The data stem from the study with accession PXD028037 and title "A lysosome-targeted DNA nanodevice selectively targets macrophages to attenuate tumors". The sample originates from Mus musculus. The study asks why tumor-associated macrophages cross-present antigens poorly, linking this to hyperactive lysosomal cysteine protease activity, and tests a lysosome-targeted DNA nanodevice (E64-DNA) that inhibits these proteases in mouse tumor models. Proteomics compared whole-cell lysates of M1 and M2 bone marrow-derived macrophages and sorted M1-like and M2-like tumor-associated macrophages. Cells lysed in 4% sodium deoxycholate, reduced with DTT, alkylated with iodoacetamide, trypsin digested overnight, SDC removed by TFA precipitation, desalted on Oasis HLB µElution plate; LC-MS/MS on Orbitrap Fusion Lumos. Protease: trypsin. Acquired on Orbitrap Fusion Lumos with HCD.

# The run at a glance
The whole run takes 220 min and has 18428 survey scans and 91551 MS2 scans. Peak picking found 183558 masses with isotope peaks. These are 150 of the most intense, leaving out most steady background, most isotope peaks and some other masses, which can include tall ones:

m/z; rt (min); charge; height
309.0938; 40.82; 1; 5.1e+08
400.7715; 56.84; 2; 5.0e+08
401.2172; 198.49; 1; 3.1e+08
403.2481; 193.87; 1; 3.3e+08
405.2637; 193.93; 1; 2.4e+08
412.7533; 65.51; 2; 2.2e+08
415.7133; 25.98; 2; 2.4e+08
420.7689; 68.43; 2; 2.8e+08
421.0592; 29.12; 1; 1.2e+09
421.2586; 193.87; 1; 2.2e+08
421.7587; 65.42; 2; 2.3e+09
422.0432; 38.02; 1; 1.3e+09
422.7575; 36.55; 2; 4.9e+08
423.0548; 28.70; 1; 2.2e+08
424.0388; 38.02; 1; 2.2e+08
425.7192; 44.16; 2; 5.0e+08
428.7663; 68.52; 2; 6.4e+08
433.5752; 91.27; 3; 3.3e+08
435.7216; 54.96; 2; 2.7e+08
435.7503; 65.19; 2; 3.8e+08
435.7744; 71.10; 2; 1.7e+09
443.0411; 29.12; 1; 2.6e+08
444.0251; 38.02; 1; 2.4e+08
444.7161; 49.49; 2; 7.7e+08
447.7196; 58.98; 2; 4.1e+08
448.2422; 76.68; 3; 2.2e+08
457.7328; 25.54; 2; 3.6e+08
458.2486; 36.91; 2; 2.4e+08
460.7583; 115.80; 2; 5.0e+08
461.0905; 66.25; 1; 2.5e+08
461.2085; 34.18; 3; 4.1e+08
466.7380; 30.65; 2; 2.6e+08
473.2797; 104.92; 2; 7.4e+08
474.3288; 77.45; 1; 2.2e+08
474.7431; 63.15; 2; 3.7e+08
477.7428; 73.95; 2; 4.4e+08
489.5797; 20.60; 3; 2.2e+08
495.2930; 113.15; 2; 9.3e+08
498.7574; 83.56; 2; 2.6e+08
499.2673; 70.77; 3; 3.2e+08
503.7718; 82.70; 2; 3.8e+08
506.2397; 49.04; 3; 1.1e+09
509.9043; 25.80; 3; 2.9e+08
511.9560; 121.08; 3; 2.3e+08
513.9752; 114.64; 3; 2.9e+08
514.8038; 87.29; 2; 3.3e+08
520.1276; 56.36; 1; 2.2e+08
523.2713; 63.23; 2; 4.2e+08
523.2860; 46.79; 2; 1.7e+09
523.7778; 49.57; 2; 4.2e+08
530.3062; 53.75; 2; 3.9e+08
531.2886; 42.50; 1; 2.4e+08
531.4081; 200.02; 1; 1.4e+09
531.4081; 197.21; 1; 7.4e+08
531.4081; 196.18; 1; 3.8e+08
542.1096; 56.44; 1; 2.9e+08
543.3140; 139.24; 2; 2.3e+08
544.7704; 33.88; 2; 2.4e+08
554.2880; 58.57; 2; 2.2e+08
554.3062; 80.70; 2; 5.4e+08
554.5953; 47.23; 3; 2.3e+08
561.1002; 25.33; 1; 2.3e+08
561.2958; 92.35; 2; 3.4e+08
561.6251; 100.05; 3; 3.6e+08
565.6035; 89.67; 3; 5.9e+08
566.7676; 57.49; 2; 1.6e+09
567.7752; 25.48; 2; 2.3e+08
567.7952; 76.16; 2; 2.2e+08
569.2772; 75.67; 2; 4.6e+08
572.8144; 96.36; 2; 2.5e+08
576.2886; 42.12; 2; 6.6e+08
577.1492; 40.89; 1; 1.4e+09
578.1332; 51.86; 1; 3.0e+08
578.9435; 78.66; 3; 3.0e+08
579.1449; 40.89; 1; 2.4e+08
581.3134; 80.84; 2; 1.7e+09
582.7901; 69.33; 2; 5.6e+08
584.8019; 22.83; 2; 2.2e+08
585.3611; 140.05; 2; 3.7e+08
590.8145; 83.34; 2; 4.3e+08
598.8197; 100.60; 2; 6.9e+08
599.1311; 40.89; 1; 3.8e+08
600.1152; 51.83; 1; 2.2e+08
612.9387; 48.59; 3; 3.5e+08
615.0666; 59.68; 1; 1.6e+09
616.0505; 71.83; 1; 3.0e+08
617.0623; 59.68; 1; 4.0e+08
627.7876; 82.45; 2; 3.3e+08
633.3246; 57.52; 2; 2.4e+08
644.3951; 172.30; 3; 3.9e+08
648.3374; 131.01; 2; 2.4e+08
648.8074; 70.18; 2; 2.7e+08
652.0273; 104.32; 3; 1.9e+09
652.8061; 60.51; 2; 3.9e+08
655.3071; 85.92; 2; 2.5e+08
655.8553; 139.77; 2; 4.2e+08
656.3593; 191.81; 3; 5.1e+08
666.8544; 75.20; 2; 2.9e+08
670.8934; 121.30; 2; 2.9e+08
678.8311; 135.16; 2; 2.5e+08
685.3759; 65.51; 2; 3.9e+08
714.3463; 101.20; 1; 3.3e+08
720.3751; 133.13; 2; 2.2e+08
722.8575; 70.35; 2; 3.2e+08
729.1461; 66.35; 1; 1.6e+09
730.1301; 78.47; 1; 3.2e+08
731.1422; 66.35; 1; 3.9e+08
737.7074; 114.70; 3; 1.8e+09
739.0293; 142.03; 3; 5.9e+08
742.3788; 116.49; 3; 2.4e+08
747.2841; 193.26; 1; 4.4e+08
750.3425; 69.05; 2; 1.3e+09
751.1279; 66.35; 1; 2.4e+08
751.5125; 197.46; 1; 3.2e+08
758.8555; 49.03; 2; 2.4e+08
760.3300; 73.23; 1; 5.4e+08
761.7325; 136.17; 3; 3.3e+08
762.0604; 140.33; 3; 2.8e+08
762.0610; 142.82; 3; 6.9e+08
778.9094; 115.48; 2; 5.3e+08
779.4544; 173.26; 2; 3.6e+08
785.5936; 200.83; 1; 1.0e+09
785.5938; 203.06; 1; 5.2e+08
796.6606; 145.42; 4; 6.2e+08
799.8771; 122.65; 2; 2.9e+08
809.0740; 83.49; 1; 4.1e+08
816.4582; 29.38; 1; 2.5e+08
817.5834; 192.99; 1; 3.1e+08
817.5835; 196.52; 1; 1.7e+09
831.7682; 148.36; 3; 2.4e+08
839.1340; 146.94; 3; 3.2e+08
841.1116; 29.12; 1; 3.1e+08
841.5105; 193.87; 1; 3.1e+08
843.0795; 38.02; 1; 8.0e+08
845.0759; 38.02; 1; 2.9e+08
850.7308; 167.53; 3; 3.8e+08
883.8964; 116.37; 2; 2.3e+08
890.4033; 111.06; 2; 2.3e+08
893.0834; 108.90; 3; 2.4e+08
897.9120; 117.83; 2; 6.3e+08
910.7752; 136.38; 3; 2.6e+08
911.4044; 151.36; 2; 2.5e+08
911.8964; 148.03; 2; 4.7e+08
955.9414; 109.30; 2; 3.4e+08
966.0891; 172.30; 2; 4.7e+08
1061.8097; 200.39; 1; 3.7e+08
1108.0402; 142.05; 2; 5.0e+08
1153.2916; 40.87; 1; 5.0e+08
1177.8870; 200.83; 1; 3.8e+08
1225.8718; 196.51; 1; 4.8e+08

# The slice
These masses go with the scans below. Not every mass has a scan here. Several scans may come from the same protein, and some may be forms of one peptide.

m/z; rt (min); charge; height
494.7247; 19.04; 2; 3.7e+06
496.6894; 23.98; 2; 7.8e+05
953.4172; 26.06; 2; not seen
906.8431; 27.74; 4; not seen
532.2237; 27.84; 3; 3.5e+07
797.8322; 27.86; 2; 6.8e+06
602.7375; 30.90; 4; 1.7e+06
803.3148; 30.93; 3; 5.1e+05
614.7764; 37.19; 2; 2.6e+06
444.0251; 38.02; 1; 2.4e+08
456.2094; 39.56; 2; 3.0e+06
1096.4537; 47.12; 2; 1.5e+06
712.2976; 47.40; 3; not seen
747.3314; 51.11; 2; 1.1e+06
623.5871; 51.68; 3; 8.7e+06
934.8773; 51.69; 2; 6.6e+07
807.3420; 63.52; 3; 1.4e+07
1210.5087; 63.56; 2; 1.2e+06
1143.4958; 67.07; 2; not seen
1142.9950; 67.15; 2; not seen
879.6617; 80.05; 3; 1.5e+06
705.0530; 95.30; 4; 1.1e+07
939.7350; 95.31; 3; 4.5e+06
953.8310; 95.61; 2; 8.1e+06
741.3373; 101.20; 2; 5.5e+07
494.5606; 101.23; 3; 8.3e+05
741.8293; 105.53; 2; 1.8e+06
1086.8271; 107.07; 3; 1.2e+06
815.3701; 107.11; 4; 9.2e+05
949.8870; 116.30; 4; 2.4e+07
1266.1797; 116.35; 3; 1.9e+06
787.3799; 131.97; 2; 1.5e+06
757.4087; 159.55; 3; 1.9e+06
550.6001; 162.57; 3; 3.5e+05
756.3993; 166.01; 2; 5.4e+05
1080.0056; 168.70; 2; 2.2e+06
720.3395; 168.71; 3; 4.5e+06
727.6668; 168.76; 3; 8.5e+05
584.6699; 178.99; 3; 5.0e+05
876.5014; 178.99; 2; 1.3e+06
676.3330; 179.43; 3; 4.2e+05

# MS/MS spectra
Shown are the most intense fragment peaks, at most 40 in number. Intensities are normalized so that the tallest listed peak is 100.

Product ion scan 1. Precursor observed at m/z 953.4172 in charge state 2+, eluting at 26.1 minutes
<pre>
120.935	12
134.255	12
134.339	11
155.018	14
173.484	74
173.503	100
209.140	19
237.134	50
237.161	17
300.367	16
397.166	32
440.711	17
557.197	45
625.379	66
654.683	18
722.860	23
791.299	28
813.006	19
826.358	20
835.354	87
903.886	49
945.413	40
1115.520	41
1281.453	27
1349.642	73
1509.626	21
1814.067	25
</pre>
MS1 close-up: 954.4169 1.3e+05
Possible identities:
1. VHC(cam)C(cam)PHGASC(cam)DLVHTR (confidence 90%)
From: Progranulin (Grn, P28798)
Peak annotations:
  835.354 y14++
  1349.642 y12+
  625.379 y5+
  237.134 b2+
  903.886 y15++
  557.197 b4+
  1115.520 y10+
  397.166 b3+
  791.299 b6+
  1281.453 b11+
  826.358 y14-H2O++
  209.140 a2+

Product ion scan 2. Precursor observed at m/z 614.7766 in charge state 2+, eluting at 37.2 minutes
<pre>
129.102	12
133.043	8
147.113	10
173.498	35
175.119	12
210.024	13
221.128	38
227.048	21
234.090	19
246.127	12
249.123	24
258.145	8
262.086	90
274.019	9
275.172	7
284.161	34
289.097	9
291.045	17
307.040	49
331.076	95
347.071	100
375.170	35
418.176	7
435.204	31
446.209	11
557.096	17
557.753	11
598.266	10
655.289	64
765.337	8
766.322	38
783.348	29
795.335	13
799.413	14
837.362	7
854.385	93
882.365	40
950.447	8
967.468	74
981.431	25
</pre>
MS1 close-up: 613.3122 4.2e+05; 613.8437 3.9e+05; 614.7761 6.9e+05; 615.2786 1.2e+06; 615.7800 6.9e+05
Possible identities:
1. TC(cam)LAQGYC(cam)QK (confidence 99%)
From: Progranulin (Grn, P28798)
Peak annotations:
  854.385 y7+
  262.086 b2+
  967.468 y8+
  655.289 y5+
  766.322 y6-NH3+
  375.170 b3+
  435.204 y3+
  783.348 y6+
  234.090 a2+
  129.102 y1-H2O+
  446.209 b4+
  598.266 y4+
  147.113 y1+
  289.097 int. C(cam)Q
  950.447 y8-NH3+
  133.043 imm(C(cam))
  258.145 y2-NH3+
  275.172 y2+
  837.362 y7-NH3+
  418.176 y3-NH3+

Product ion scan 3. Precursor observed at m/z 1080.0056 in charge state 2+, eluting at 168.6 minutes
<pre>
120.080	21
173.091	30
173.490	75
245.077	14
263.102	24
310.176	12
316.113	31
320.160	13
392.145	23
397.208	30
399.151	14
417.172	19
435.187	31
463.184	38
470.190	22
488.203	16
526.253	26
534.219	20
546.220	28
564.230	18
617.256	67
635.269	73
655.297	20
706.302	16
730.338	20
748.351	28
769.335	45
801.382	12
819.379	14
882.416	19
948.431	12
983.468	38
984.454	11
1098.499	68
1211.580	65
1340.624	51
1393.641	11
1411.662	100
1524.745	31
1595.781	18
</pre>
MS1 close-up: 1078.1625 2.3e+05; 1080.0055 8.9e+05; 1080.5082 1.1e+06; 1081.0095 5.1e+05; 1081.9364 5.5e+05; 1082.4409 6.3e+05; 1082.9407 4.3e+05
Possible identities:
1. TAFDEAIAELDTLNEESYK (confidence 99%)
From: 14-3-3 protein beta/alpha (Ywhab, Q9CQV8)
Peak annotations:
  1411.662 y12+
  635.269 b6+
  1098.499 y9+
  617.256 b6-H2O+
  1211.580 y10+
  1340.624 y11+
  769.335 y6+
  463.184 int. AFDE
  983.468 y8+
  435.187 b4+
  1524.745 y13+
  316.113 int. DEA
  173.091 b2+
  397.208 y3+
  546.220 b5-H2O+
  748.351 b7+
  526.253 y4+
  263.102 int. FD
  392.145 int. FDE
  120.080 imm(F)
  655.297 y5+
  730.338 b7-H2O+
  882.416 y7+
  564.230 b5+
  1595.781 y14+
  245.077 int. DE
  320.160 b3+
  310.176 y2+
  801.382 b8-H2O+
  948.431 b9+
  1393.641 y12-H2O+

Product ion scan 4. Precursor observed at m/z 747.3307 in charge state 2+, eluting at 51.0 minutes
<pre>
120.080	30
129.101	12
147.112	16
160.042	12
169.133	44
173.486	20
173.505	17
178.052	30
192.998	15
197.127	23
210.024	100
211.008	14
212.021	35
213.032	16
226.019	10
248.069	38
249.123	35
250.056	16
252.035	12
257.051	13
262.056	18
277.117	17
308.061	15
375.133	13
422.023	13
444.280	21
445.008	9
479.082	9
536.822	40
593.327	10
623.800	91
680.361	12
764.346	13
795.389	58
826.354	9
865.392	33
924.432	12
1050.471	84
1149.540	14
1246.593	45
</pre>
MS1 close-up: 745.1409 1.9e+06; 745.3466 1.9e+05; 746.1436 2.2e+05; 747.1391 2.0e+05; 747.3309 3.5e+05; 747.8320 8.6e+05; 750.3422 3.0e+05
Possible identities:
1. SC(cam)PVGQTC(cam)C(cam)PSLK (confidence 99%)
From: Progranulin (Grn, P28798)
Peak annotations:
  623.800 y11++
  1050.471 y9+
  1246.593 y11+
  248.069 b2+
  865.392 y7+
  444.280 y4+
  147.112 y1+
  1149.540 y10+
  764.346 y6+
  129.101 y1-H2O+

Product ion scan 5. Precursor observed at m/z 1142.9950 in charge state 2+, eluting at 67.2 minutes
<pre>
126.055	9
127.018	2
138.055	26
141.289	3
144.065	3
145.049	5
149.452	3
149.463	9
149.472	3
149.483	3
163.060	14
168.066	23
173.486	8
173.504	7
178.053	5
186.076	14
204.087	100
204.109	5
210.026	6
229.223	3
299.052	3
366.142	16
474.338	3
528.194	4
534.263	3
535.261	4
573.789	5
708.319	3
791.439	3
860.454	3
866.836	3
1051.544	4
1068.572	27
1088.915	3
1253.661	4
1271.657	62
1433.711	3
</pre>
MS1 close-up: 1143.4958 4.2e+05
Possible identities:
1. N(HexNAc2Hex5)YTTDLLTK (confidence 90%)
From: Progranulin (Grn, P28798)
Peak annotations:
  204.087 HexNAc
  1271.657 Y1+
  1068.572 Y0+
  138.055 HexNAc fragment
  168.066 HexNAc-2H2O
  366.142 HexHexNAc
  186.076 HexNAc-H2O
  528.194 Hex2HexNAc
  474.338 y4+
  791.439 y7+
  708.319 b6+
  144.065 HexNAc fragment

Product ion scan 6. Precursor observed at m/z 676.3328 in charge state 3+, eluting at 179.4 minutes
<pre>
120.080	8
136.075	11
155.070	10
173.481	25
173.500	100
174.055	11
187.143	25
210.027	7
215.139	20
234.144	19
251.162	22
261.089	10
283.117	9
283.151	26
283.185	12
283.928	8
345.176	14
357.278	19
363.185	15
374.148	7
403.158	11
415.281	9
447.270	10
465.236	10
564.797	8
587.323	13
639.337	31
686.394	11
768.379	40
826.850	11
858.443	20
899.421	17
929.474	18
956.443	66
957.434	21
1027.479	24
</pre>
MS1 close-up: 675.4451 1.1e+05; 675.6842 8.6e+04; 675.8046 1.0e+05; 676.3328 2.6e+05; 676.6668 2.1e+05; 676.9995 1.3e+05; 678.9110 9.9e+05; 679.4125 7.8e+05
Possible identities:
1. TLLQMVGDAAAGMEYLESK (confidence 99%)
From: Tyrosine-protein kinase Fes/Fps (Fes, P16879)
Peak annotations:
  956.443 y8+
  768.379 y6+
  639.337 y5+
  187.143 a2+
  1027.479 y9+
  215.139 b2+
  858.443 b8+
  234.144 y2+
  929.474 b9+
  899.421 y7+
  363.185 y3+
  345.176 y3-H2O+
  587.323 b5+
  136.075 imm(Y)
  686.394 b6+
  261.089 int. ME

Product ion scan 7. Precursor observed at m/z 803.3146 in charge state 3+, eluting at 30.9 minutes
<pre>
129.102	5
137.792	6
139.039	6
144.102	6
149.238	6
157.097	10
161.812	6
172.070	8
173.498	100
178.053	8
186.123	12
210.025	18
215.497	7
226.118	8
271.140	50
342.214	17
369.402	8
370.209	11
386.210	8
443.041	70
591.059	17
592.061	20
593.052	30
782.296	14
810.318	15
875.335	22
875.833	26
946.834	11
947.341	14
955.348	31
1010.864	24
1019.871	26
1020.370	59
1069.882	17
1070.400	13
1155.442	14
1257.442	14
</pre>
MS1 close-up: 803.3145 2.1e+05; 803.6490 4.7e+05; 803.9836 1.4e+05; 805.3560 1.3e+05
Possible identities:
1. VGNVEC(cam)GEGHFC(cam)HDNQTC(cam)C(cam)K (confidence 90%)
From: Progranulin (Grn, P28798)
Peak annotations:
  1020.370 y16++ 13C
  271.140 b3+
  955.348 y15++
  1019.871 y16++
  875.833 y14++ 13C
  1010.864 y16-H2O++
  875.335 y14++
  342.214 a4+
  810.318 y6+
  947.341 y15-NH3++ 13C
  782.296 y12++
  370.209 b4+
  946.834 y15-NH3++
  157.097 b2+
  129.102 a2+

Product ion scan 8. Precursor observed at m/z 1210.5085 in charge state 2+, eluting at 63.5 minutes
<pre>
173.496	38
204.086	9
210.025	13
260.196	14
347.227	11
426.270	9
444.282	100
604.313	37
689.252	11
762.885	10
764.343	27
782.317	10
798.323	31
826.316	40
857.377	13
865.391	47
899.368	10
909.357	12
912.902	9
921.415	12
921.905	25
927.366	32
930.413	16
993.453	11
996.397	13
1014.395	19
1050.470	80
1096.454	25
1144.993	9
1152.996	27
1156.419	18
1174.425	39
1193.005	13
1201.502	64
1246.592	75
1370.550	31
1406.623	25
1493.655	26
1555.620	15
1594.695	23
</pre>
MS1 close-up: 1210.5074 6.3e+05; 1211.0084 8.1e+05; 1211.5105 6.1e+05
Against scan 4, the neutral mass is about 926.36 Da heavier. The peaks in common include scan 4's y4+, y6+, y7+, y9+ and y11+. Moved by the same mass: that scan's b2+ to 1174.425 (b10+ here).
Possible identities:
1. DIGC(cam)DQHTSC(cam)PVGQTC(cam)C(cam)PSLK (confidence 99%)
From: Progranulin (Grn, P28798)
Peak annotations:
  444.282 y4+
  1050.470 y9+
  1246.592 y11+
  1201.502 p-H2O++
  865.391 y7+
  826.316 b7+
  1174.425 b10+
  604.313 y5+
  927.366 b8+
  1370.550 b12+
  798.323 a7+
  764.343 y6+
  1152.996 y20++
  1493.655 y13+
  921.905 y16-NH3++
  1096.454 y19++
  1406.623 y12+
  1594.695 y14+
  1014.395 b9+
  1156.419 b10-H2O+
  930.413 y16++
  1555.620 b14+
  260.196 y2+
  857.377 y15-H2O++
  921.415 y16-H2O++
  909.357 b8-H2O+
  993.453 y8+
  689.252 b6+
  347.227 y3+
  899.368 a8+
  426.270 y4-H2O+

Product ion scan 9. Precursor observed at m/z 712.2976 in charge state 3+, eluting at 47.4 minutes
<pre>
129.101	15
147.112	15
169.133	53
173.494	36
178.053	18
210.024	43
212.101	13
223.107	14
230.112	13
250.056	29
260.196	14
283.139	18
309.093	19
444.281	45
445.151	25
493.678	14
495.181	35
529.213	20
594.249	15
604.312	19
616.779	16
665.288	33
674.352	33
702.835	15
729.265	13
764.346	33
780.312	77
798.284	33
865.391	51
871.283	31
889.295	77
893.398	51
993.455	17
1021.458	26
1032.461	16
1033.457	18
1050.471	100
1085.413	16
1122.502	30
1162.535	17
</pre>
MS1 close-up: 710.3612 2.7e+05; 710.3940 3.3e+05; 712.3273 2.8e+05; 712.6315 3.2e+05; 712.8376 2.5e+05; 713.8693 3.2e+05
Compared with scan 8, the neutral mass is about 285.13 Da lighter. The peaks in common include that scan's y2+, y4+, y5+, y6+, y7+, y8+ and y9+. Moved by the same mass: that scan's b9+ to 729.265 (b6+ here), b10+ to 889.295 (b7+ here), b12+ to 1085.413 (b9+ here).
Possible identities:
1. C(cam)DQHTSC(cam)PVGQTC(cam)C(cam)PSLK (confidence 99%)
From: Progranulin (Grn, P28798)
Peak annotations:
  1050.471 y9+
  889.295 b7+
  865.391 y7+
  444.281 y4+
  764.346 y6+
  871.283 b7-H2O+
  445.151 b7++
  604.312 y5+
  1033.457 y9-NH3+
  993.455 y8+
  1032.461 y9-H2O+
  1085.413 b9+
  147.112 y1+
  129.101 y1-H2O+
  260.196 y2+
  493.678 b8++
  230.112 int. QT
  729.265 b6+
  212.101 int. QT-H2O

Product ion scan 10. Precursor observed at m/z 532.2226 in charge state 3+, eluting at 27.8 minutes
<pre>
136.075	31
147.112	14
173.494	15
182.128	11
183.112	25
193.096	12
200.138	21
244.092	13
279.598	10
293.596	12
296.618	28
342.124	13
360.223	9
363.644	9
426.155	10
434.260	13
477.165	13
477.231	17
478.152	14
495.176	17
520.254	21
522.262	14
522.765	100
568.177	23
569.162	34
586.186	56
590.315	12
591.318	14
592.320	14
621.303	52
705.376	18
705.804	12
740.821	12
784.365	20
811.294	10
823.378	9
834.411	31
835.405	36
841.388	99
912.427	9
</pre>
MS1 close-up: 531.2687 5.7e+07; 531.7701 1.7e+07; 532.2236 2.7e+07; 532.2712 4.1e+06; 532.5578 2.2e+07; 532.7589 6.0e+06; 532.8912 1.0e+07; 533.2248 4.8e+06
Possible identities:
1. QHC(cam)C(cam)PAGYTC(cam)NVK (confidence 99%)
From: Progranulin (Grn, P28798)
Peak annotations:
  841.388 y7+
  586.186 b4+
  621.303 y5+
  569.162 b4-NH3+
  136.075 imm(Y)
  568.177 b4-H2O+
  520.254 y4+
  784.365 y6+
  147.112 y1+
  342.124 b5++
  293.596 b4++
  426.155 b3+
  811.294 b7+
  912.427 y8+
  823.378 y7-H2O+
  360.223 y3+

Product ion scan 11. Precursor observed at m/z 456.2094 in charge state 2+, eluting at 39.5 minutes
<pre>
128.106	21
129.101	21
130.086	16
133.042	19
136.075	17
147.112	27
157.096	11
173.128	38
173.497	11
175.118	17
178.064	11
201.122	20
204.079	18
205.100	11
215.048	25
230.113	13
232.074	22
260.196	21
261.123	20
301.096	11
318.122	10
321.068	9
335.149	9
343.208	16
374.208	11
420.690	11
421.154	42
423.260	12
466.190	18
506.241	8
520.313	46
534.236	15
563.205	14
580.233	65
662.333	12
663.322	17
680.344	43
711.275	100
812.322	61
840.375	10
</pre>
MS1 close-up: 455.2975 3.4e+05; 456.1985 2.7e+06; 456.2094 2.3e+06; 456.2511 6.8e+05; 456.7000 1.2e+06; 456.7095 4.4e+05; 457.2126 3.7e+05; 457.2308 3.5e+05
Possible identities:
1. AC(cam)C(cam)PYLK (confidence 99%)
From: Progranulin (Grn, P28798)
Peak annotations:
  520.313 y4+
  680.344 y5+
  421.154 int. C(cam)PY
  147.112 y1+
  232.074 b2+
  129.101 y1-H2O+
  260.196 y2+
  133.042 imm(C(cam))
  204.079 a2+
  136.075 imm(Y)
  663.322 y5-NH3+
  130.086 y1-NH3+
  534.236 int. C(cam)PYL
  423.260 y3+
  420.690 y6++
  374.208 int. PYL
  840.375 y6+

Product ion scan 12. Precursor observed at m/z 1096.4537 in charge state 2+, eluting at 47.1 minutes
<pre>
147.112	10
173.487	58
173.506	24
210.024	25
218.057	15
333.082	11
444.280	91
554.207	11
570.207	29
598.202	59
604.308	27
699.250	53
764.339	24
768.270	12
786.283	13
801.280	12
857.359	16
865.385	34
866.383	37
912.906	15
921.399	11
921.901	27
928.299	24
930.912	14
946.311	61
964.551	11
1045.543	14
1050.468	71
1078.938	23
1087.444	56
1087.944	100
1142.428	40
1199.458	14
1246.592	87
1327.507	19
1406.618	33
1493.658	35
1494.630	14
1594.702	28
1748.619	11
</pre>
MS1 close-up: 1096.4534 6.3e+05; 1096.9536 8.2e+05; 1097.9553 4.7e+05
Relative to scan 9, this peptide measures about 57.02 Da heavier. Recurring here: that scan's y1+, y4+, y5+, y6+, y7+ and y9+. Moved by the same mass: that scan's b6+ to 786.283 (b7+ here), b7+ to 946.311 (b8+ here), b9+ to 1142.428 (b10+ here).
Possible identities:
1. GC(cam)DQHTSC(cam)PVGQTC(cam)C(cam)PSLK (confidence 99%)
From: Progranulin (Grn, P28798)
Peak annotations:
  1087.944 p-NH3++
  444.280 y4+
  1246.592 y11+
  1050.468 y9+
  946.311 b8+
  598.202 b5+
  1087.444 p-H2O++
  699.250 b6+
  1142.428 b10+
  866.383 y15++
  1493.658 y13+
  865.385 y7+
  1406.618 y12+
  570.207 a5+
  1594.702 y14+
  604.308 y5+
  921.901 y16-NH3++
  928.299 b8-H2O+
  764.339 y6+
  1327.507 b12+
  218.057 b2+
  1199.458 b11+
  786.283 b7+
  768.270 b7-H2O+
  921.399 y16-H2O++
  1748.619 b15+
  333.082 b3+
  147.112 y1+

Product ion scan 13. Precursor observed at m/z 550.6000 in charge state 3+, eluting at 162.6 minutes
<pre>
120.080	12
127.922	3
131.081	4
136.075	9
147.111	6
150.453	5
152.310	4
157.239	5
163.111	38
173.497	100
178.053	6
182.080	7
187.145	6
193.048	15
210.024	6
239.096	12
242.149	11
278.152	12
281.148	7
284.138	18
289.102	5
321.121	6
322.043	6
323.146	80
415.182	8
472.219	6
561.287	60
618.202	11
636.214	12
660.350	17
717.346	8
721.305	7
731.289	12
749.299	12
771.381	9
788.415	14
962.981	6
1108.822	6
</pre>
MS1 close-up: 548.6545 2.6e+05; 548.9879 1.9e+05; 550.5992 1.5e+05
Possible identities:
1. GTC(cam)EMGILQVPWMK (confidence 99%)
From: Progranulin (Grn, P28798)
Peak annotations:
  561.287 y4+
  660.350 y5+
  788.415 y6+
  731.289 b7-H2O+
  749.299 b7+
  278.152 y2+
  636.214 b6+
  618.202 b6-H2O+
  771.381 y6-NH3+
  415.182 int. PWM
  281.148 y4++
  721.305 a7+
  147.111 y1+
  131.081 a2+

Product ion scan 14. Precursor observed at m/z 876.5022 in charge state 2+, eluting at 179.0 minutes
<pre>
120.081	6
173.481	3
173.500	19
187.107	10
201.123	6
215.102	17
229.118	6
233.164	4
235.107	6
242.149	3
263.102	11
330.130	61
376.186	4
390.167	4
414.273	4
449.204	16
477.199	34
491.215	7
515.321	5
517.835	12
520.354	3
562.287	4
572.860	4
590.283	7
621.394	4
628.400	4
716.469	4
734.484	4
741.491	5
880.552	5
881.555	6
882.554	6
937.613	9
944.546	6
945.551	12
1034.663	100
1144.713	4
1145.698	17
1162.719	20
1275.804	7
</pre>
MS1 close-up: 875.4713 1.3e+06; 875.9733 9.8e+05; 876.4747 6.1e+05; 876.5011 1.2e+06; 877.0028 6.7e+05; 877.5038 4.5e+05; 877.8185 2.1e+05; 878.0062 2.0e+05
Possible identities:
1. DVDFIQPPVLLTLGPK (confidence 99%)
From: Progranulin (Grn, P28798)
Peak annotations:
  1034.663 y10+
  330.130 b3+
  477.199 b4+
  1162.719 y11+
  1145.698 y11-NH3+
  215.102 b2+
  449.204 a4+
  517.835 y10++
  263.102 int. DF
  187.107 a2+
  937.613 y9+
  1275.804 y12+
  590.283 b5+
  120.081 imm(F)
  235.107 int. DF-CO
  515.321 y5+
  741.491 y7+
  572.860 y11-H2O++
  621.394 int. PPVLLT
  562.287 a5+
  628.400 y6+
  376.186 int. DFI
  414.273 y4+
  1144.713 y11-H2O+
  242.149 int. IQ
  520.354 int. PPVLL

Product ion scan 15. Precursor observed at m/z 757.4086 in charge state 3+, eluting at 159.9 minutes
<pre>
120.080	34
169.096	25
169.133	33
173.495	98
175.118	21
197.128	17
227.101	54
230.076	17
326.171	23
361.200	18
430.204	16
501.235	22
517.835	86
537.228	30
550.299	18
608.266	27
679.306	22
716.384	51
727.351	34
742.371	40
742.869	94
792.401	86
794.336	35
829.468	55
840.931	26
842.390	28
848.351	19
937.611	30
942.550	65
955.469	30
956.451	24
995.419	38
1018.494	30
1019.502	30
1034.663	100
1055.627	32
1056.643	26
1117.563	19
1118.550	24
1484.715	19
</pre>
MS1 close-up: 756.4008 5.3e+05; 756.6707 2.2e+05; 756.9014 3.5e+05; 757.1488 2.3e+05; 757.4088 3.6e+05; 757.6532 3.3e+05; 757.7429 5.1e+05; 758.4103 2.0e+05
Compared with scan 14, this peptide measures about 518.21 Da heavier. The peaks in common include scan 14's y9+, y10+ and y10++. Moved by the same mass: that scan's b3+ to 848.351 (b7+ here), b4+ to 995.419 (b8+ here).
Possible identities:
1. TC(cam)EKDVDFIQPPVLLTLGPK (confidence 60%)
2. something else (confidence 40%)
From: Progranulin (Grn, P28798), if the peptide is right
Peak annotations:
  1034.663 y10+
  517.835 y10++
  995.419 b8+
  120.080 imm(F)
  937.611 y9+
  848.351 b7+
Probable co-eluting peptide: HIADLAGNPEVILPVPAFNVINGGSHAGNK/4 at m/z 756.15, with b5+ 550.299, y8+ 727.351, b8+ 792.401, b10+ 1018.494, b11+ 1117.563

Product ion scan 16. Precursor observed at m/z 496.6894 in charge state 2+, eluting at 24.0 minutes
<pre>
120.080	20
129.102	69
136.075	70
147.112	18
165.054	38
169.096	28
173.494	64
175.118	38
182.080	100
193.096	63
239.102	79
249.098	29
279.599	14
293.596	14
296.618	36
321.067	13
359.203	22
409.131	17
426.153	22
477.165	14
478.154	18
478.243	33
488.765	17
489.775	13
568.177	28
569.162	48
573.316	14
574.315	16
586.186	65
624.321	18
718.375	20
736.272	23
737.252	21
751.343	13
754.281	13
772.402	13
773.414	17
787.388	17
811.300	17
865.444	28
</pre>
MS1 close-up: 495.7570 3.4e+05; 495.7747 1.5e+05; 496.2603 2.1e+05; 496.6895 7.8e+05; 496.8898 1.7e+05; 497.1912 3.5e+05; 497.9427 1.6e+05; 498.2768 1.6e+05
Relative to scan 10, this peptide measures about 602.28 Da lighter. Recurring here: scan 10's b3+, b4+, b4++ and b7+. Moved by the same mass: scan 10's y6+ to 182.080 (y1+ here), y7+ to 239.102 (y2+ here).
Possible identities:
1. QHC(cam)C(cam)PAGY (confidence 95%)
From: Progranulin (Grn, P28798)
Peak annotations:
  182.080 y1+
  239.102 y2+
  136.075 imm(Y)
  586.186 b4+
  569.162 b4-NH3+
  249.098 b2-NH3+
  169.096 int. PA
  568.177 b4-H2O+
  736.272 b6-H2O+
  426.153 b3+
  737.252 b6-NH3+
  811.300 b7+
  409.131 b3-NH3+
  293.596 b4++
  754.281 b6+
  321.067 int. C(cam)C(cam)

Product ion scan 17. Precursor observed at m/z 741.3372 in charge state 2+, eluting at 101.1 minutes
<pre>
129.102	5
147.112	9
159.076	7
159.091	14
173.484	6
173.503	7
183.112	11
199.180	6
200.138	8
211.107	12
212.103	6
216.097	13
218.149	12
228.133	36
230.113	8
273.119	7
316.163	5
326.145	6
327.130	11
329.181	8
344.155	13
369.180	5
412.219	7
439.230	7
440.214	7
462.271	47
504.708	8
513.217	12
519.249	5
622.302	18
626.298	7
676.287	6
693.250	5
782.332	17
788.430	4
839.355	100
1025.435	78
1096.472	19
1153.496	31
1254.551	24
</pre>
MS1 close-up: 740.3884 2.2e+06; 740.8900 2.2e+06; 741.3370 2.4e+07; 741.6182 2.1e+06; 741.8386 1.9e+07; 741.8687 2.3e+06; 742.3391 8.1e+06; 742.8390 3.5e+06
Possible identities:
1. LNTGAWGC(cam)C(cam)PFAK (confidence 99%)
From: Progranulin (Grn, P28798)
Peak annotations:
  839.355 y7+
  1025.435 y8+
  462.271 y4+
  228.133 b2+
  1153.496 y10+
  1254.551 y11+
  1096.472 y9+
  622.302 y5+
  782.332 y6+
  159.091 imm(W)
  216.097 int. NT
  344.155 int. NTGA
  218.149 y2+
  513.217 y8++
  211.107 b2-NH3+
  147.112 y1+
  200.138 a2+
  230.113 int. TGA
  504.708 y8-NH3++
  329.181 b3+
  159.076 int. TG
  439.230 b5-H2O+
  626.298 b6-NH3+
  440.214 b5-NH3+
  273.119 int. NTG
  212.103 int. TGA-H2O
  676.287 y12-NH3++
  369.180 b4-NH3+
  129.102 y1-H2O+
  316.163 int. PFA

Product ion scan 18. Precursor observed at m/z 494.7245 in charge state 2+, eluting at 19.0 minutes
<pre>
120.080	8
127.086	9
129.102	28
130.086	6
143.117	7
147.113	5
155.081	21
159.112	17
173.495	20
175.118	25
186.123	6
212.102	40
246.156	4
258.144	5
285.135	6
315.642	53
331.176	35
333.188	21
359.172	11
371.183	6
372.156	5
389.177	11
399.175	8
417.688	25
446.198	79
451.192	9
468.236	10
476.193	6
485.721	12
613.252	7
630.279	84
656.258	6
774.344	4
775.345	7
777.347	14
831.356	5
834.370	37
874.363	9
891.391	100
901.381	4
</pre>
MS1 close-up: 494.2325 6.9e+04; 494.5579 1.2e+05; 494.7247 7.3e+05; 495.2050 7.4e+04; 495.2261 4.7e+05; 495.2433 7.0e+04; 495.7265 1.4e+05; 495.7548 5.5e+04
Possible identities:
1. PGGFHC(cam)SAR (confidence 99%)
From: Progranulin (Grn, P28798)
Peak annotations:
  891.391 y8+
  630.279 y5+
  446.198 y8++
  315.642 y5++
  212.102 b3+
  834.370 y7+
  331.176 a4+
  175.118 y1+
  417.688 y7++
  333.188 y3+
  155.081 b2+
  777.347 y6+
  485.721 p-H2O++
  389.177 y6++
  359.172 b4+
  874.363 y8-NH3+
  127.086 a2+
  399.175 int. GGFH
  120.080 imm(F)
  613.252 y5-NH3+
  656.258 b6+
  476.193 y4-NH3+
  285.135 int. FH
  372.156 b7++
  246.156 y2+

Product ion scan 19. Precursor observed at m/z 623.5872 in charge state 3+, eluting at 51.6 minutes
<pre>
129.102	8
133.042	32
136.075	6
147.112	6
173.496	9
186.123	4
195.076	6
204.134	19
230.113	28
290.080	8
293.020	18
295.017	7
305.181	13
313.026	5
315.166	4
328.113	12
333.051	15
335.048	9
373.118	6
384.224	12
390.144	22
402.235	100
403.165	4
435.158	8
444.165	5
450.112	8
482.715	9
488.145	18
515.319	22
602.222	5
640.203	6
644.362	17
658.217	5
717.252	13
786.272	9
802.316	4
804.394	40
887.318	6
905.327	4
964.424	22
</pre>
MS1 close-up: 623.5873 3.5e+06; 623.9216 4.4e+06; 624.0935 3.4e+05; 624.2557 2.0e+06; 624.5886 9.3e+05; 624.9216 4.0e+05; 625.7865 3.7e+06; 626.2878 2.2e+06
Possible identities:
1. TQC(cam)PDDSTC(cam)C(cam)ELPTGK (confidence 99%)
From: Progranulin (Grn, P28798)
Peak annotations:
  402.235 y4+
  804.394 y7+
  133.042 imm(C(cam))
  230.113 b2+
  390.144 b3+
  515.319 y5+
  964.424 y8+
  204.134 y2+
  488.145 int. C(cam)PDD
  644.362 y6+
  717.252 b6+
  305.181 y3+
  328.113 int. PDD
  384.224 y4-H2O+
  482.715 y8++
  786.272 b7-H2O+
  290.080 int. C(cam)E
  450.112 int. C(cam)C(cam)E
  129.102 y1-H2O+
  373.118 b3-NH3+
  147.112 y1+
  887.318 b8-H2O+
  602.222 b5+
  905.327 b8+
  186.123 y2-H2O+
  403.165 int. C(cam)EL

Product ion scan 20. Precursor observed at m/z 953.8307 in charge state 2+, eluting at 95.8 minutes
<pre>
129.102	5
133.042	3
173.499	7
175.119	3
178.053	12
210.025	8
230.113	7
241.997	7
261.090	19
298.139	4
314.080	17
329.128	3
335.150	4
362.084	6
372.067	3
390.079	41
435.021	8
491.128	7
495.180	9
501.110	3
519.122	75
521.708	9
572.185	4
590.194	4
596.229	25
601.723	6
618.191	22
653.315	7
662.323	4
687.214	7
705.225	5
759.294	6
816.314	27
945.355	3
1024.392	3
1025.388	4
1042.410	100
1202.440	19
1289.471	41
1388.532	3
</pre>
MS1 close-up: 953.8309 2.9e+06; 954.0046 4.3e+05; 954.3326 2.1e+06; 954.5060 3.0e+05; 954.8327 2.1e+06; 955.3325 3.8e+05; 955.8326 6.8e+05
Possible identities:
1. C(pyrocam)DMEVSC(cam)PEGYTC(cam)C(cam)R (confidence 70%)
2. something else (confidence 30%)
From: Progranulin (Grn, P28798), if the peptide is right
Peak annotations:
  1042.410 y8+
  519.122 b4+
  390.079 b3+
  1289.471 y10+
  816.314 y6+
  596.229 y4+
  618.191 b5+
  1202.440 y9+
  261.090 int. ME
  521.708 y8++
  495.180 y3+
  687.214 b6-H2O+
  491.128 a4+
  759.294 y5+
  601.723 y9++
  362.084 a3+
  705.225 b6+
  335.150 y2+
  590.194 a5+
  1025.388 y8-NH3+
  1388.532 y11+
  372.067 b3-H2O+
  175.119 y1+
  945.355 y7+
  501.110 b4-H2O+
  133.042 imm(C(cam))
  1024.392 y8-H2O+

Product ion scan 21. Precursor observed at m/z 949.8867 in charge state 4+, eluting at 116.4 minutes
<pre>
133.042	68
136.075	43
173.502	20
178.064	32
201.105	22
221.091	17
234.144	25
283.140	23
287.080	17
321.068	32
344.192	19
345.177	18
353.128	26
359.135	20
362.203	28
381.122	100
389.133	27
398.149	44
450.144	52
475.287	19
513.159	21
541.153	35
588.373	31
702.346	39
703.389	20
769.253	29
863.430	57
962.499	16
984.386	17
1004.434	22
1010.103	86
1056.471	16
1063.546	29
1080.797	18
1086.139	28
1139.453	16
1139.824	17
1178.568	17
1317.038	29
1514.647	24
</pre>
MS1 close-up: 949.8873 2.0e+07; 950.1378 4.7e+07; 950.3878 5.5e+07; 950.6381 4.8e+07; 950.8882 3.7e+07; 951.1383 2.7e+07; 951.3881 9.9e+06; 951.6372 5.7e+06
Possible identities:
1. YGC(cam)C(cam)PMPNAIC(cam)C(cam)SDHLHC(cam)C(cam)PQDTVC(cam)DLIQSK (confidence 99%)
From: Progranulin (Grn, P28798)
Peak annotations:
  381.122 b3+
  1010.103 y25+++
  133.042 imm(C(cam))
  863.430 y7+
  136.075 imm(Y)
  702.346 y12++
  541.153 b4+
  321.068 int. C(cam)C(cam)
  588.373 y5+
  769.253 b6+
  1317.038 y21++
  1063.546 y9+
  362.203 y3+
  1086.139 y27+++
  389.133 int. C(cam)PM
  353.128 a3+
  234.144 y2+
  1514.647 y25++
  283.140 int. PNA
  513.159 a4+
  703.389 y6+
  344.192 y3-H2O+
  475.287 y4+
  345.177 y3-NH3+
  1178.568 y10+
  221.091 b2+
  962.499 y8+

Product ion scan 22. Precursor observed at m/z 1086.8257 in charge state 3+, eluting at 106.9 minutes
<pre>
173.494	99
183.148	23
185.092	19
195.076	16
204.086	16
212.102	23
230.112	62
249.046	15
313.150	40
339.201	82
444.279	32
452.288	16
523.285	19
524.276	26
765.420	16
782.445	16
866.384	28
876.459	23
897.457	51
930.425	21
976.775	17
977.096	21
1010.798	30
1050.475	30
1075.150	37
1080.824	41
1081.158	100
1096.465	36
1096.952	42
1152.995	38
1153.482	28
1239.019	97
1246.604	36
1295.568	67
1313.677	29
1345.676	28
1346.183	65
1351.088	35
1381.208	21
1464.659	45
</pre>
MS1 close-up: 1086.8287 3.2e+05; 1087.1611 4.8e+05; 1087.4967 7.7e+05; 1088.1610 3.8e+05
Relative to scan 8, the neutral mass is about 838.45 Da heavier. Recurring here: that scan's y4+, y9+, y11+, y16++, y19++ and y20++.
Possible identities:
1. QTTPLQIGDIGC(cam)DQHTSC(cam)PVGQTC(cam)C(cam)PSLK (confidence 90%)
From: Progranulin (Grn, P28798)
Peak annotations:
  1081.158 p-NH3+++
  1239.019 y22++
  339.201 int. PLQ
  1295.568 y23++
  230.112 b2+
  1464.659 y26++
  1080.824 p-H2O+++
  313.150 b3-H2O+
  1152.995 y20++
  1096.465 y19++
  1246.604 y11+
  1351.088 y24-NH3++
  444.279 y4+
  1050.475 y9+
  866.384 y15++
  524.276 b5-NH3+
  212.102 b2-H2O+
  930.425 y16++
  523.285 b5-H2O+
  185.092 int. PS
  976.775 y26+++
  452.288 int. PLQI
  765.420 b7-NH3+
  782.445 b7+

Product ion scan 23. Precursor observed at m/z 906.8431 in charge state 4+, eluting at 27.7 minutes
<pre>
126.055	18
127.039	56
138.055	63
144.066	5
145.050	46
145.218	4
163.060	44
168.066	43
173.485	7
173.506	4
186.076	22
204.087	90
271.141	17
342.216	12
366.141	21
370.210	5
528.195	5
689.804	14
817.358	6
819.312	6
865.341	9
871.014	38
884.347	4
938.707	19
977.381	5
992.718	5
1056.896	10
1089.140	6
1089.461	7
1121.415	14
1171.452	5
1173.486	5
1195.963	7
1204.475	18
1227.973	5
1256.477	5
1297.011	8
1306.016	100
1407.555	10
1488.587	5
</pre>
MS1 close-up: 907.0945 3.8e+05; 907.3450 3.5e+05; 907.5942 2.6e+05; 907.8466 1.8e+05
Possible identities: unidentified

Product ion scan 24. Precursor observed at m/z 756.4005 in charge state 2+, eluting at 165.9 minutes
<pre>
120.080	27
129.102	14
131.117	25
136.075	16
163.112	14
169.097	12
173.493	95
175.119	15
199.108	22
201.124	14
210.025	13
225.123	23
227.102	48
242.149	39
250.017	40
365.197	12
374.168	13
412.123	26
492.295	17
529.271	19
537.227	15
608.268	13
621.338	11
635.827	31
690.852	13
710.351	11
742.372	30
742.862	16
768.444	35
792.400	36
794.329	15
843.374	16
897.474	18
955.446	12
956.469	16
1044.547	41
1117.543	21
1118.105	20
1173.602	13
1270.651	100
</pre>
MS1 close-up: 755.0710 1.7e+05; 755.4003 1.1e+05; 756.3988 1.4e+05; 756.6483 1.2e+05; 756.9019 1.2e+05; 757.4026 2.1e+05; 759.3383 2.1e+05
Possible identities:
1. IQPEFEYLGFLR (confidence 99%)
From: Tyrosine-protein kinase Fes/Fps (Fes, P16879)
Peak annotations:
  1270.651 y10+
  1044.547 y8+
  242.149 b2+
  768.444 y6+
  635.827 y10++
  120.080 imm(F)
  225.123 b2-NH3+
  897.474 y7+
  492.295 y4+
  136.075 imm(Y)
  175.119 y1+
  374.168 int. PEF
  690.852 y11-H2O++
  1173.602 y9+

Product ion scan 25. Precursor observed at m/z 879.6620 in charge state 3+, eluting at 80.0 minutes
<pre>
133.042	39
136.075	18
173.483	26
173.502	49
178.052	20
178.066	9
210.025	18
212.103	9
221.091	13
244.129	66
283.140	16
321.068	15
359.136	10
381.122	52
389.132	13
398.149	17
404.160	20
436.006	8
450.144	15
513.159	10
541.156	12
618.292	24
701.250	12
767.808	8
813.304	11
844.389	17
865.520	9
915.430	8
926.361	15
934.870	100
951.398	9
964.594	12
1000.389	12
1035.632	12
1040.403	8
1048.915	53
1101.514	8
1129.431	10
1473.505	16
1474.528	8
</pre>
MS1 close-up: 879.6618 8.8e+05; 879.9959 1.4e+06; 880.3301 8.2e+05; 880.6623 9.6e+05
Compared with scan 21, the neutral mass is about 1159.55 Da lighter. Recurring here: scan 21's b2+, b3+ and b4+. Shifted by that mass, divided by the ion's charge: that scan's y25++ to 934.870 (y15++ here).
Possible identities:
1. YGC(cam)C(cam)PMPNAIC(cam)C(cam)SDHLHC(cam)C(cam)PQ (confidence 99%)
From: Progranulin (Grn, P28798)
Peak annotations:
  934.870 y15++
  244.129 y2+
  1048.915 y17++
  381.122 b3+
  133.042 imm(C(cam))
  404.160 y3+
  136.075 imm(Y)
  1473.505 y11+
  283.140 int. PNA
  321.068 int. C(cam)C(cam)
  926.361 y15-NH3++
  389.132 int. C(cam)PM
  221.091 b2+
  701.250 y5+
  541.156 b4+
  1000.389 y16++
  513.159 a4+
  951.398 y7+
  212.103 int. PN
  1040.403 y17-NH3++

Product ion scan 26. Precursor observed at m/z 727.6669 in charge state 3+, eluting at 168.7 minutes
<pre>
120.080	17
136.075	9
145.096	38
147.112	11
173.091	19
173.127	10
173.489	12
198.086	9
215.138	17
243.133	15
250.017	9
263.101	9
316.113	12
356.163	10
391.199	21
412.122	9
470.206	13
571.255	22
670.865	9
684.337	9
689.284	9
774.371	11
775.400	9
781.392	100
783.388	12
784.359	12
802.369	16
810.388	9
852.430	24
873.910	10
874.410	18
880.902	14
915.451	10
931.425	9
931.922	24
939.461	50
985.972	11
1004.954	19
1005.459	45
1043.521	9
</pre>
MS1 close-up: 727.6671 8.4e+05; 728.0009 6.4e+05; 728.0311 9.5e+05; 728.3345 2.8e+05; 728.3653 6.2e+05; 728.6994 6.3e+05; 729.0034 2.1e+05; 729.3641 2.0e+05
Possible identities:
1. TAFDEAIAELDTLNEESYK and a sodium ion in place of a proton (+21.982 Da), position not fixed by the fragments (confidence 25%)
2. something else (confidence 75%)
From: 14-3-3 protein beta/alpha (Ywhab, Q9CQV8), if the peptide is right
Peak annotations:
  145.096 a2+
  173.091 b2+
  1004.954 y17++
  874.410 y15++ 13C
  120.080 imm(F)
  316.113 int. DEA
  147.112 y1+
  873.910 y15++
  931.425 y16++
  1043.521 b10-H2O+
  136.075 imm(Y)

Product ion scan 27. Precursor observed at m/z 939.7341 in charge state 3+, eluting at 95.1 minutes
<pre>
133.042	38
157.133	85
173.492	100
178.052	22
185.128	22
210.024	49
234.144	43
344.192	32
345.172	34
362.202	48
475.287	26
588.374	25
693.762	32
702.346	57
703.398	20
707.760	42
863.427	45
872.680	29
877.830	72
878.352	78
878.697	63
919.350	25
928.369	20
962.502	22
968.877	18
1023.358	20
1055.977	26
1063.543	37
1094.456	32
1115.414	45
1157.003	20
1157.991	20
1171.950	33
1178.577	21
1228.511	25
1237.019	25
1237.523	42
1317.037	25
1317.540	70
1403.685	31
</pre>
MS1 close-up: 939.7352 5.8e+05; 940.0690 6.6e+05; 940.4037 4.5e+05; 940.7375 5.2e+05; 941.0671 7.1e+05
Compared with scan 21, this peptide measures about 979.34 Da lighter. Recurring here: that scan's y5+, y6+, y7+, y8+, y9+, y10+, y12++ and y21++.
Possible identities:
1. AIC(cam)C(cam)SDHLHC(cam)C(cam)PQDTVC(cam)DLIQSK (confidence 99%)
From: Progranulin (Grn, P28798)
Peak annotations:
  157.133 a2+
  877.830 b14++
  1317.540 y21++ 13C
  702.346 y12++
  362.202 y3+
  863.427 y7+
  1115.414 b18++
  234.144 y2+
  1237.523 y20++ 13C
  707.760 b11++
  133.042 imm(C(cam))
  1063.543 y9+
  345.172 y3-NH3+
  1171.950 b19++
  344.192 y3-H2O+
  1094.456 b9+
  1403.685 y12+
  475.287 y4+
  1055.977 y17++
  1317.037 y21++
  1228.511 b20++
  588.374 y5+
  919.350 b15-H2O++
  1237.019 y20++
  962.502 y8+
  185.128 b2+
  1178.577 y10+
  703.398 y6+
  1157.003 y19++
  968.877 b16-H2O++

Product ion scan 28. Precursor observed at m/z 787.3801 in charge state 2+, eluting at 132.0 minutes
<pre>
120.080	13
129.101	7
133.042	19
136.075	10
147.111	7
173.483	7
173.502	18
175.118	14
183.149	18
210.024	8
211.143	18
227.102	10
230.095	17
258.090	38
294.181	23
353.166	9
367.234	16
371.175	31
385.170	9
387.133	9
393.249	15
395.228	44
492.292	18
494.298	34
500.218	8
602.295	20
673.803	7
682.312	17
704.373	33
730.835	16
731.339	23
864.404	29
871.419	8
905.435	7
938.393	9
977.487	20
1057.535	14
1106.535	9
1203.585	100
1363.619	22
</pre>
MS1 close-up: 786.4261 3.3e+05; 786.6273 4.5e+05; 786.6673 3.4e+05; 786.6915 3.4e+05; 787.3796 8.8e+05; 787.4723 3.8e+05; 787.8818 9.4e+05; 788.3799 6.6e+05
Possible identities:
1. LPC(cam)PELC(cam)PDAVFR (confidence 99%)
From: Tyrosine-protein kinase Fes/Fps (Fes, P16879)
Peak annotations:
  1203.585 y10+
  258.090 int. PC(cam)
  704.373 y6+
  371.175 b3+
  864.404 y7+
  731.339 y12++ 13C
  1363.619 y11+
  602.295 y10++
  977.487 y8+
  133.042 imm(C(cam))
  492.292 y4+
  211.143 b2+
  183.149 a2+
  682.312 y11++
  230.095 int. PC(cam)-CO
  730.835 y12++
  175.118 y1+
  120.080 imm(F)
  227.102 int. PE
  387.133 int. C(cam)PE
  1106.535 y9+
  353.166 b3-H2O+
  500.218 int. C(cam)PEL
  673.803 y11-NH3++

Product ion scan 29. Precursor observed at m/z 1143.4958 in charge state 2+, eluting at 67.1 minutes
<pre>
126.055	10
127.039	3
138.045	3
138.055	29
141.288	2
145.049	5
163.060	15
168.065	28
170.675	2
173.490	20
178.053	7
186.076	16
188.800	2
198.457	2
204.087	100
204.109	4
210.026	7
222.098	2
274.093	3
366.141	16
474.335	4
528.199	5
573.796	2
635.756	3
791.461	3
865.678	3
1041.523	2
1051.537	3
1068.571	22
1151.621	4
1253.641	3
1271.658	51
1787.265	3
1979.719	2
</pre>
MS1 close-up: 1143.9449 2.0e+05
Possible identities:
1. N(HexNAc2Hex5)YTTDLLTK as its M+1 isotope (confidence 90%)
From: Progranulin (Grn, P28798)
Peak annotations:
  204.087 HexNAc
  1271.658 Y1+
  138.055 HexNAc fragment
  168.065 HexNAc-2H2O
  1068.571 Y0+
  186.076 HexNAc-H2O
  366.141 HexHexNAc
  528.199 Hex2HexNAc
  474.335 y4+
  791.461 y7+

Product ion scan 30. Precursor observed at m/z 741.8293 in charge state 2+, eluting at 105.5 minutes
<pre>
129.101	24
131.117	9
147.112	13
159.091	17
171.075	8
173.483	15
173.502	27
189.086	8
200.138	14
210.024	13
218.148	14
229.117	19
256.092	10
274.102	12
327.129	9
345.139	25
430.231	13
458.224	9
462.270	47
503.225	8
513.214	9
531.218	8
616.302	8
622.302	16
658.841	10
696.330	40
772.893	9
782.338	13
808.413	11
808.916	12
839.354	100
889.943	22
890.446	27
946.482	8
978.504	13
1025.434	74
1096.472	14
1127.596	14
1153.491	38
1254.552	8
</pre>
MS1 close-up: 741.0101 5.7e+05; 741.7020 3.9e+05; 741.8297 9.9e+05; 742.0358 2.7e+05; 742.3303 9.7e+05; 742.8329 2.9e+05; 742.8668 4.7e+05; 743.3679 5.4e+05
Relative to scan 17, this peptide measures about 0.98 Da heavier. The peaks in common include that scan's y5+, y6+, y7+, y8+, y8++, y9+, y10+ and y11+. Shifted by that mass: that scan's b2+ to 229.117.
Possible identities:
1. LN(deam)TGAWGC(cam)C(cam)PFAK (confidence 98%)
From: Progranulin (Grn, P28798)
Peak annotations:
  839.354 y7+
  1025.434 y8+
  462.270 y4+
  1153.491 y10+
  345.139 int. N(deam)TGA
  129.101 y1-H2O+
  229.117 b2+
  159.091 imm(W)
  622.302 y5+
  200.138 y2-H2O+
  1096.472 y9+
  218.148 y2+
  147.112 y1+
  430.231 a5+
  782.338 y6+
  274.102 int. N(deam)TG
  256.092 int. N(deam)TG-H2O
  513.214 y8++
  458.224 b5+
  1254.552 y11+

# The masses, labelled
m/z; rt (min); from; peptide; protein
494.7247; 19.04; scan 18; PGGFHC(cam)SAR; Grn
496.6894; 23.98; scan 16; QHC(cam)C(cam)PAGY; Grn
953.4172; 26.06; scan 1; VHC(cam)C(cam)PHGASC(cam)DLVHTR; Grn
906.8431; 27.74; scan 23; unknown; -
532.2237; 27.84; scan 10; QHC(cam)C(cam)PAGYTC(cam)NVK; Grn
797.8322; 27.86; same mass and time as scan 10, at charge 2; QHC(cam)C(cam)PAGYTC(cam)NVK; Grn
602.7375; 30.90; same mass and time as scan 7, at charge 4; VGNVEC(cam)GEGHFC(cam)HDNQTC(cam)C(cam)K; Grn
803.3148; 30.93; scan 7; VGNVEC(cam)GEGHFC(cam)HDNQTC(cam)C(cam)K; Grn
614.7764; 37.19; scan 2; TC(cam)LAQGYC(cam)QK; Grn
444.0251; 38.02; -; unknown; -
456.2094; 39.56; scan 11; AC(cam)C(cam)PYLK; Grn
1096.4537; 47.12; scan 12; GC(cam)DQHTSC(cam)PVGQTC(cam)C(cam)PSLK; Grn
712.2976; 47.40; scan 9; C(cam)DQHTSC(cam)PVGQTC(cam)C(cam)PSLK; Grn
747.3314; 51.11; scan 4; SC(cam)PVGQTC(cam)C(cam)PSLK; Grn
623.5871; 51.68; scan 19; TQC(cam)PDDSTC(cam)C(cam)ELPTGK; Grn
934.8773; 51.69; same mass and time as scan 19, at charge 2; TQC(cam)PDDSTC(cam)C(cam)ELPTGK; Grn
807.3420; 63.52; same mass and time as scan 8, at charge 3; DIGC(cam)DQHTSC(cam)PVGQTC(cam)C(cam)PSLK; Grn
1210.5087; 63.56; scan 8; DIGC(cam)DQHTSC(cam)PVGQTC(cam)C(cam)PSLK; Grn
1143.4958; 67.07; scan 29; N(HexNAc2Hex5)YTTDLLTK as its M+1 isotope; Grn
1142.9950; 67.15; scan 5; N(HexNAc2Hex5)YTTDLLTK; Grn
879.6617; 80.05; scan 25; YGC(cam)C(cam)PMPNAIC(cam)C(cam)SDHLHC(cam)C(cam)PQ; Grn
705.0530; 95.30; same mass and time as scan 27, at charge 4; AIC(cam)C(cam)SDHLHC(cam)C(cam)PQDTVC(cam)DLIQSK; Grn
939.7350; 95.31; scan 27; AIC(cam)C(cam)SDHLHC(cam)C(cam)PQDTVC(cam)DLIQSK; Grn
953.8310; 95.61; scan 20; C(pyrocam)DMEVSC(cam)PEGYTC(cam)C(cam)R (uncertain); Grn, if the peptide is right
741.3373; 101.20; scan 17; LNTGAWGC(cam)C(cam)PFAK; Grn
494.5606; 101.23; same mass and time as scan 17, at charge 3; LNTGAWGC(cam)C(cam)PFAK; Grn
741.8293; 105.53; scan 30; LN(deam)TGAWGC(cam)C(cam)PFAK; Grn
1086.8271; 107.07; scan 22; QTTPLQIGDIGC(cam)DQHTSC(cam)PVGQTC(cam)C(cam)PSLK; Grn
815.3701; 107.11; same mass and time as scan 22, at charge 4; QTTPLQIGDIGC(cam)DQHTSC(cam)PVGQTC(cam)C(cam)PSLK; Grn
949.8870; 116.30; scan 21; YGC(cam)C(cam)PMPNAIC(cam)C(cam)SDHLHC(cam)C(cam)PQDTVC(cam)DLIQSK; Grn
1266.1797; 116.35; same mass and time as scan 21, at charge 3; YGC(cam)C(cam)PMPNAIC(cam)C(cam)SDHLHC(cam)C(cam)PQDTVC(cam)DLIQSK; Grn
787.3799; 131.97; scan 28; LPC(cam)PELC(cam)PDAVFR; Fes
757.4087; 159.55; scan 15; TC(cam)EKDVDFIQPPVLLTLGPK (uncertain); Grn, if the peptide is right
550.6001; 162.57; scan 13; GTC(cam)EMGILQVPWMK; Grn
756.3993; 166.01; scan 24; IQPEFEYLGFLR; Fes
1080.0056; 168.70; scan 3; TAFDEAIAELDTLNEESYK; Ywhab
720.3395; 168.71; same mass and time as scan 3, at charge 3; TAFDEAIAELDTLNEESYK; Ywhab
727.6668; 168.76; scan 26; TAFDEAIAELDTLNEESYK, carrying a sodium ion in place of a proton (+21.982 Da) at an undetermined site (only a guess); Ywhab, if the peptide is right
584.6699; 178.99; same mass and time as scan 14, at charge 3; DVDFIQPPVLLTLGPK; Grn
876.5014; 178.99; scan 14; DVDFIQPPVLLTLGPK; Grn
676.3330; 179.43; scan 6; TLLQMVGDAAAGMEYLESK; Fes

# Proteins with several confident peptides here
- Scans 1, 2, 4, 5, 7, 8, 9, 10, 11, 12, 13, 14, 16, 17, 18, 19, 21, 22, 25, 27, 29 and 30: 20 peptides of Progranulin (Grn, P28798). These scans cover residues 161-176, 212-258, 263-271, 297-309, 331-344, 407-416, 431-459, 477-489, 496-531, 538-544 and 556-564 of its 589 residues. Scans 15 and 20 may belong here too.
- Scans 6, 24 and 28: 3 peptides of Tyrosine-protein kinase Fes/Fps (Fes, P16879). These scans cover residues 255-266, 659-677 and 779-791 of its 822 residues.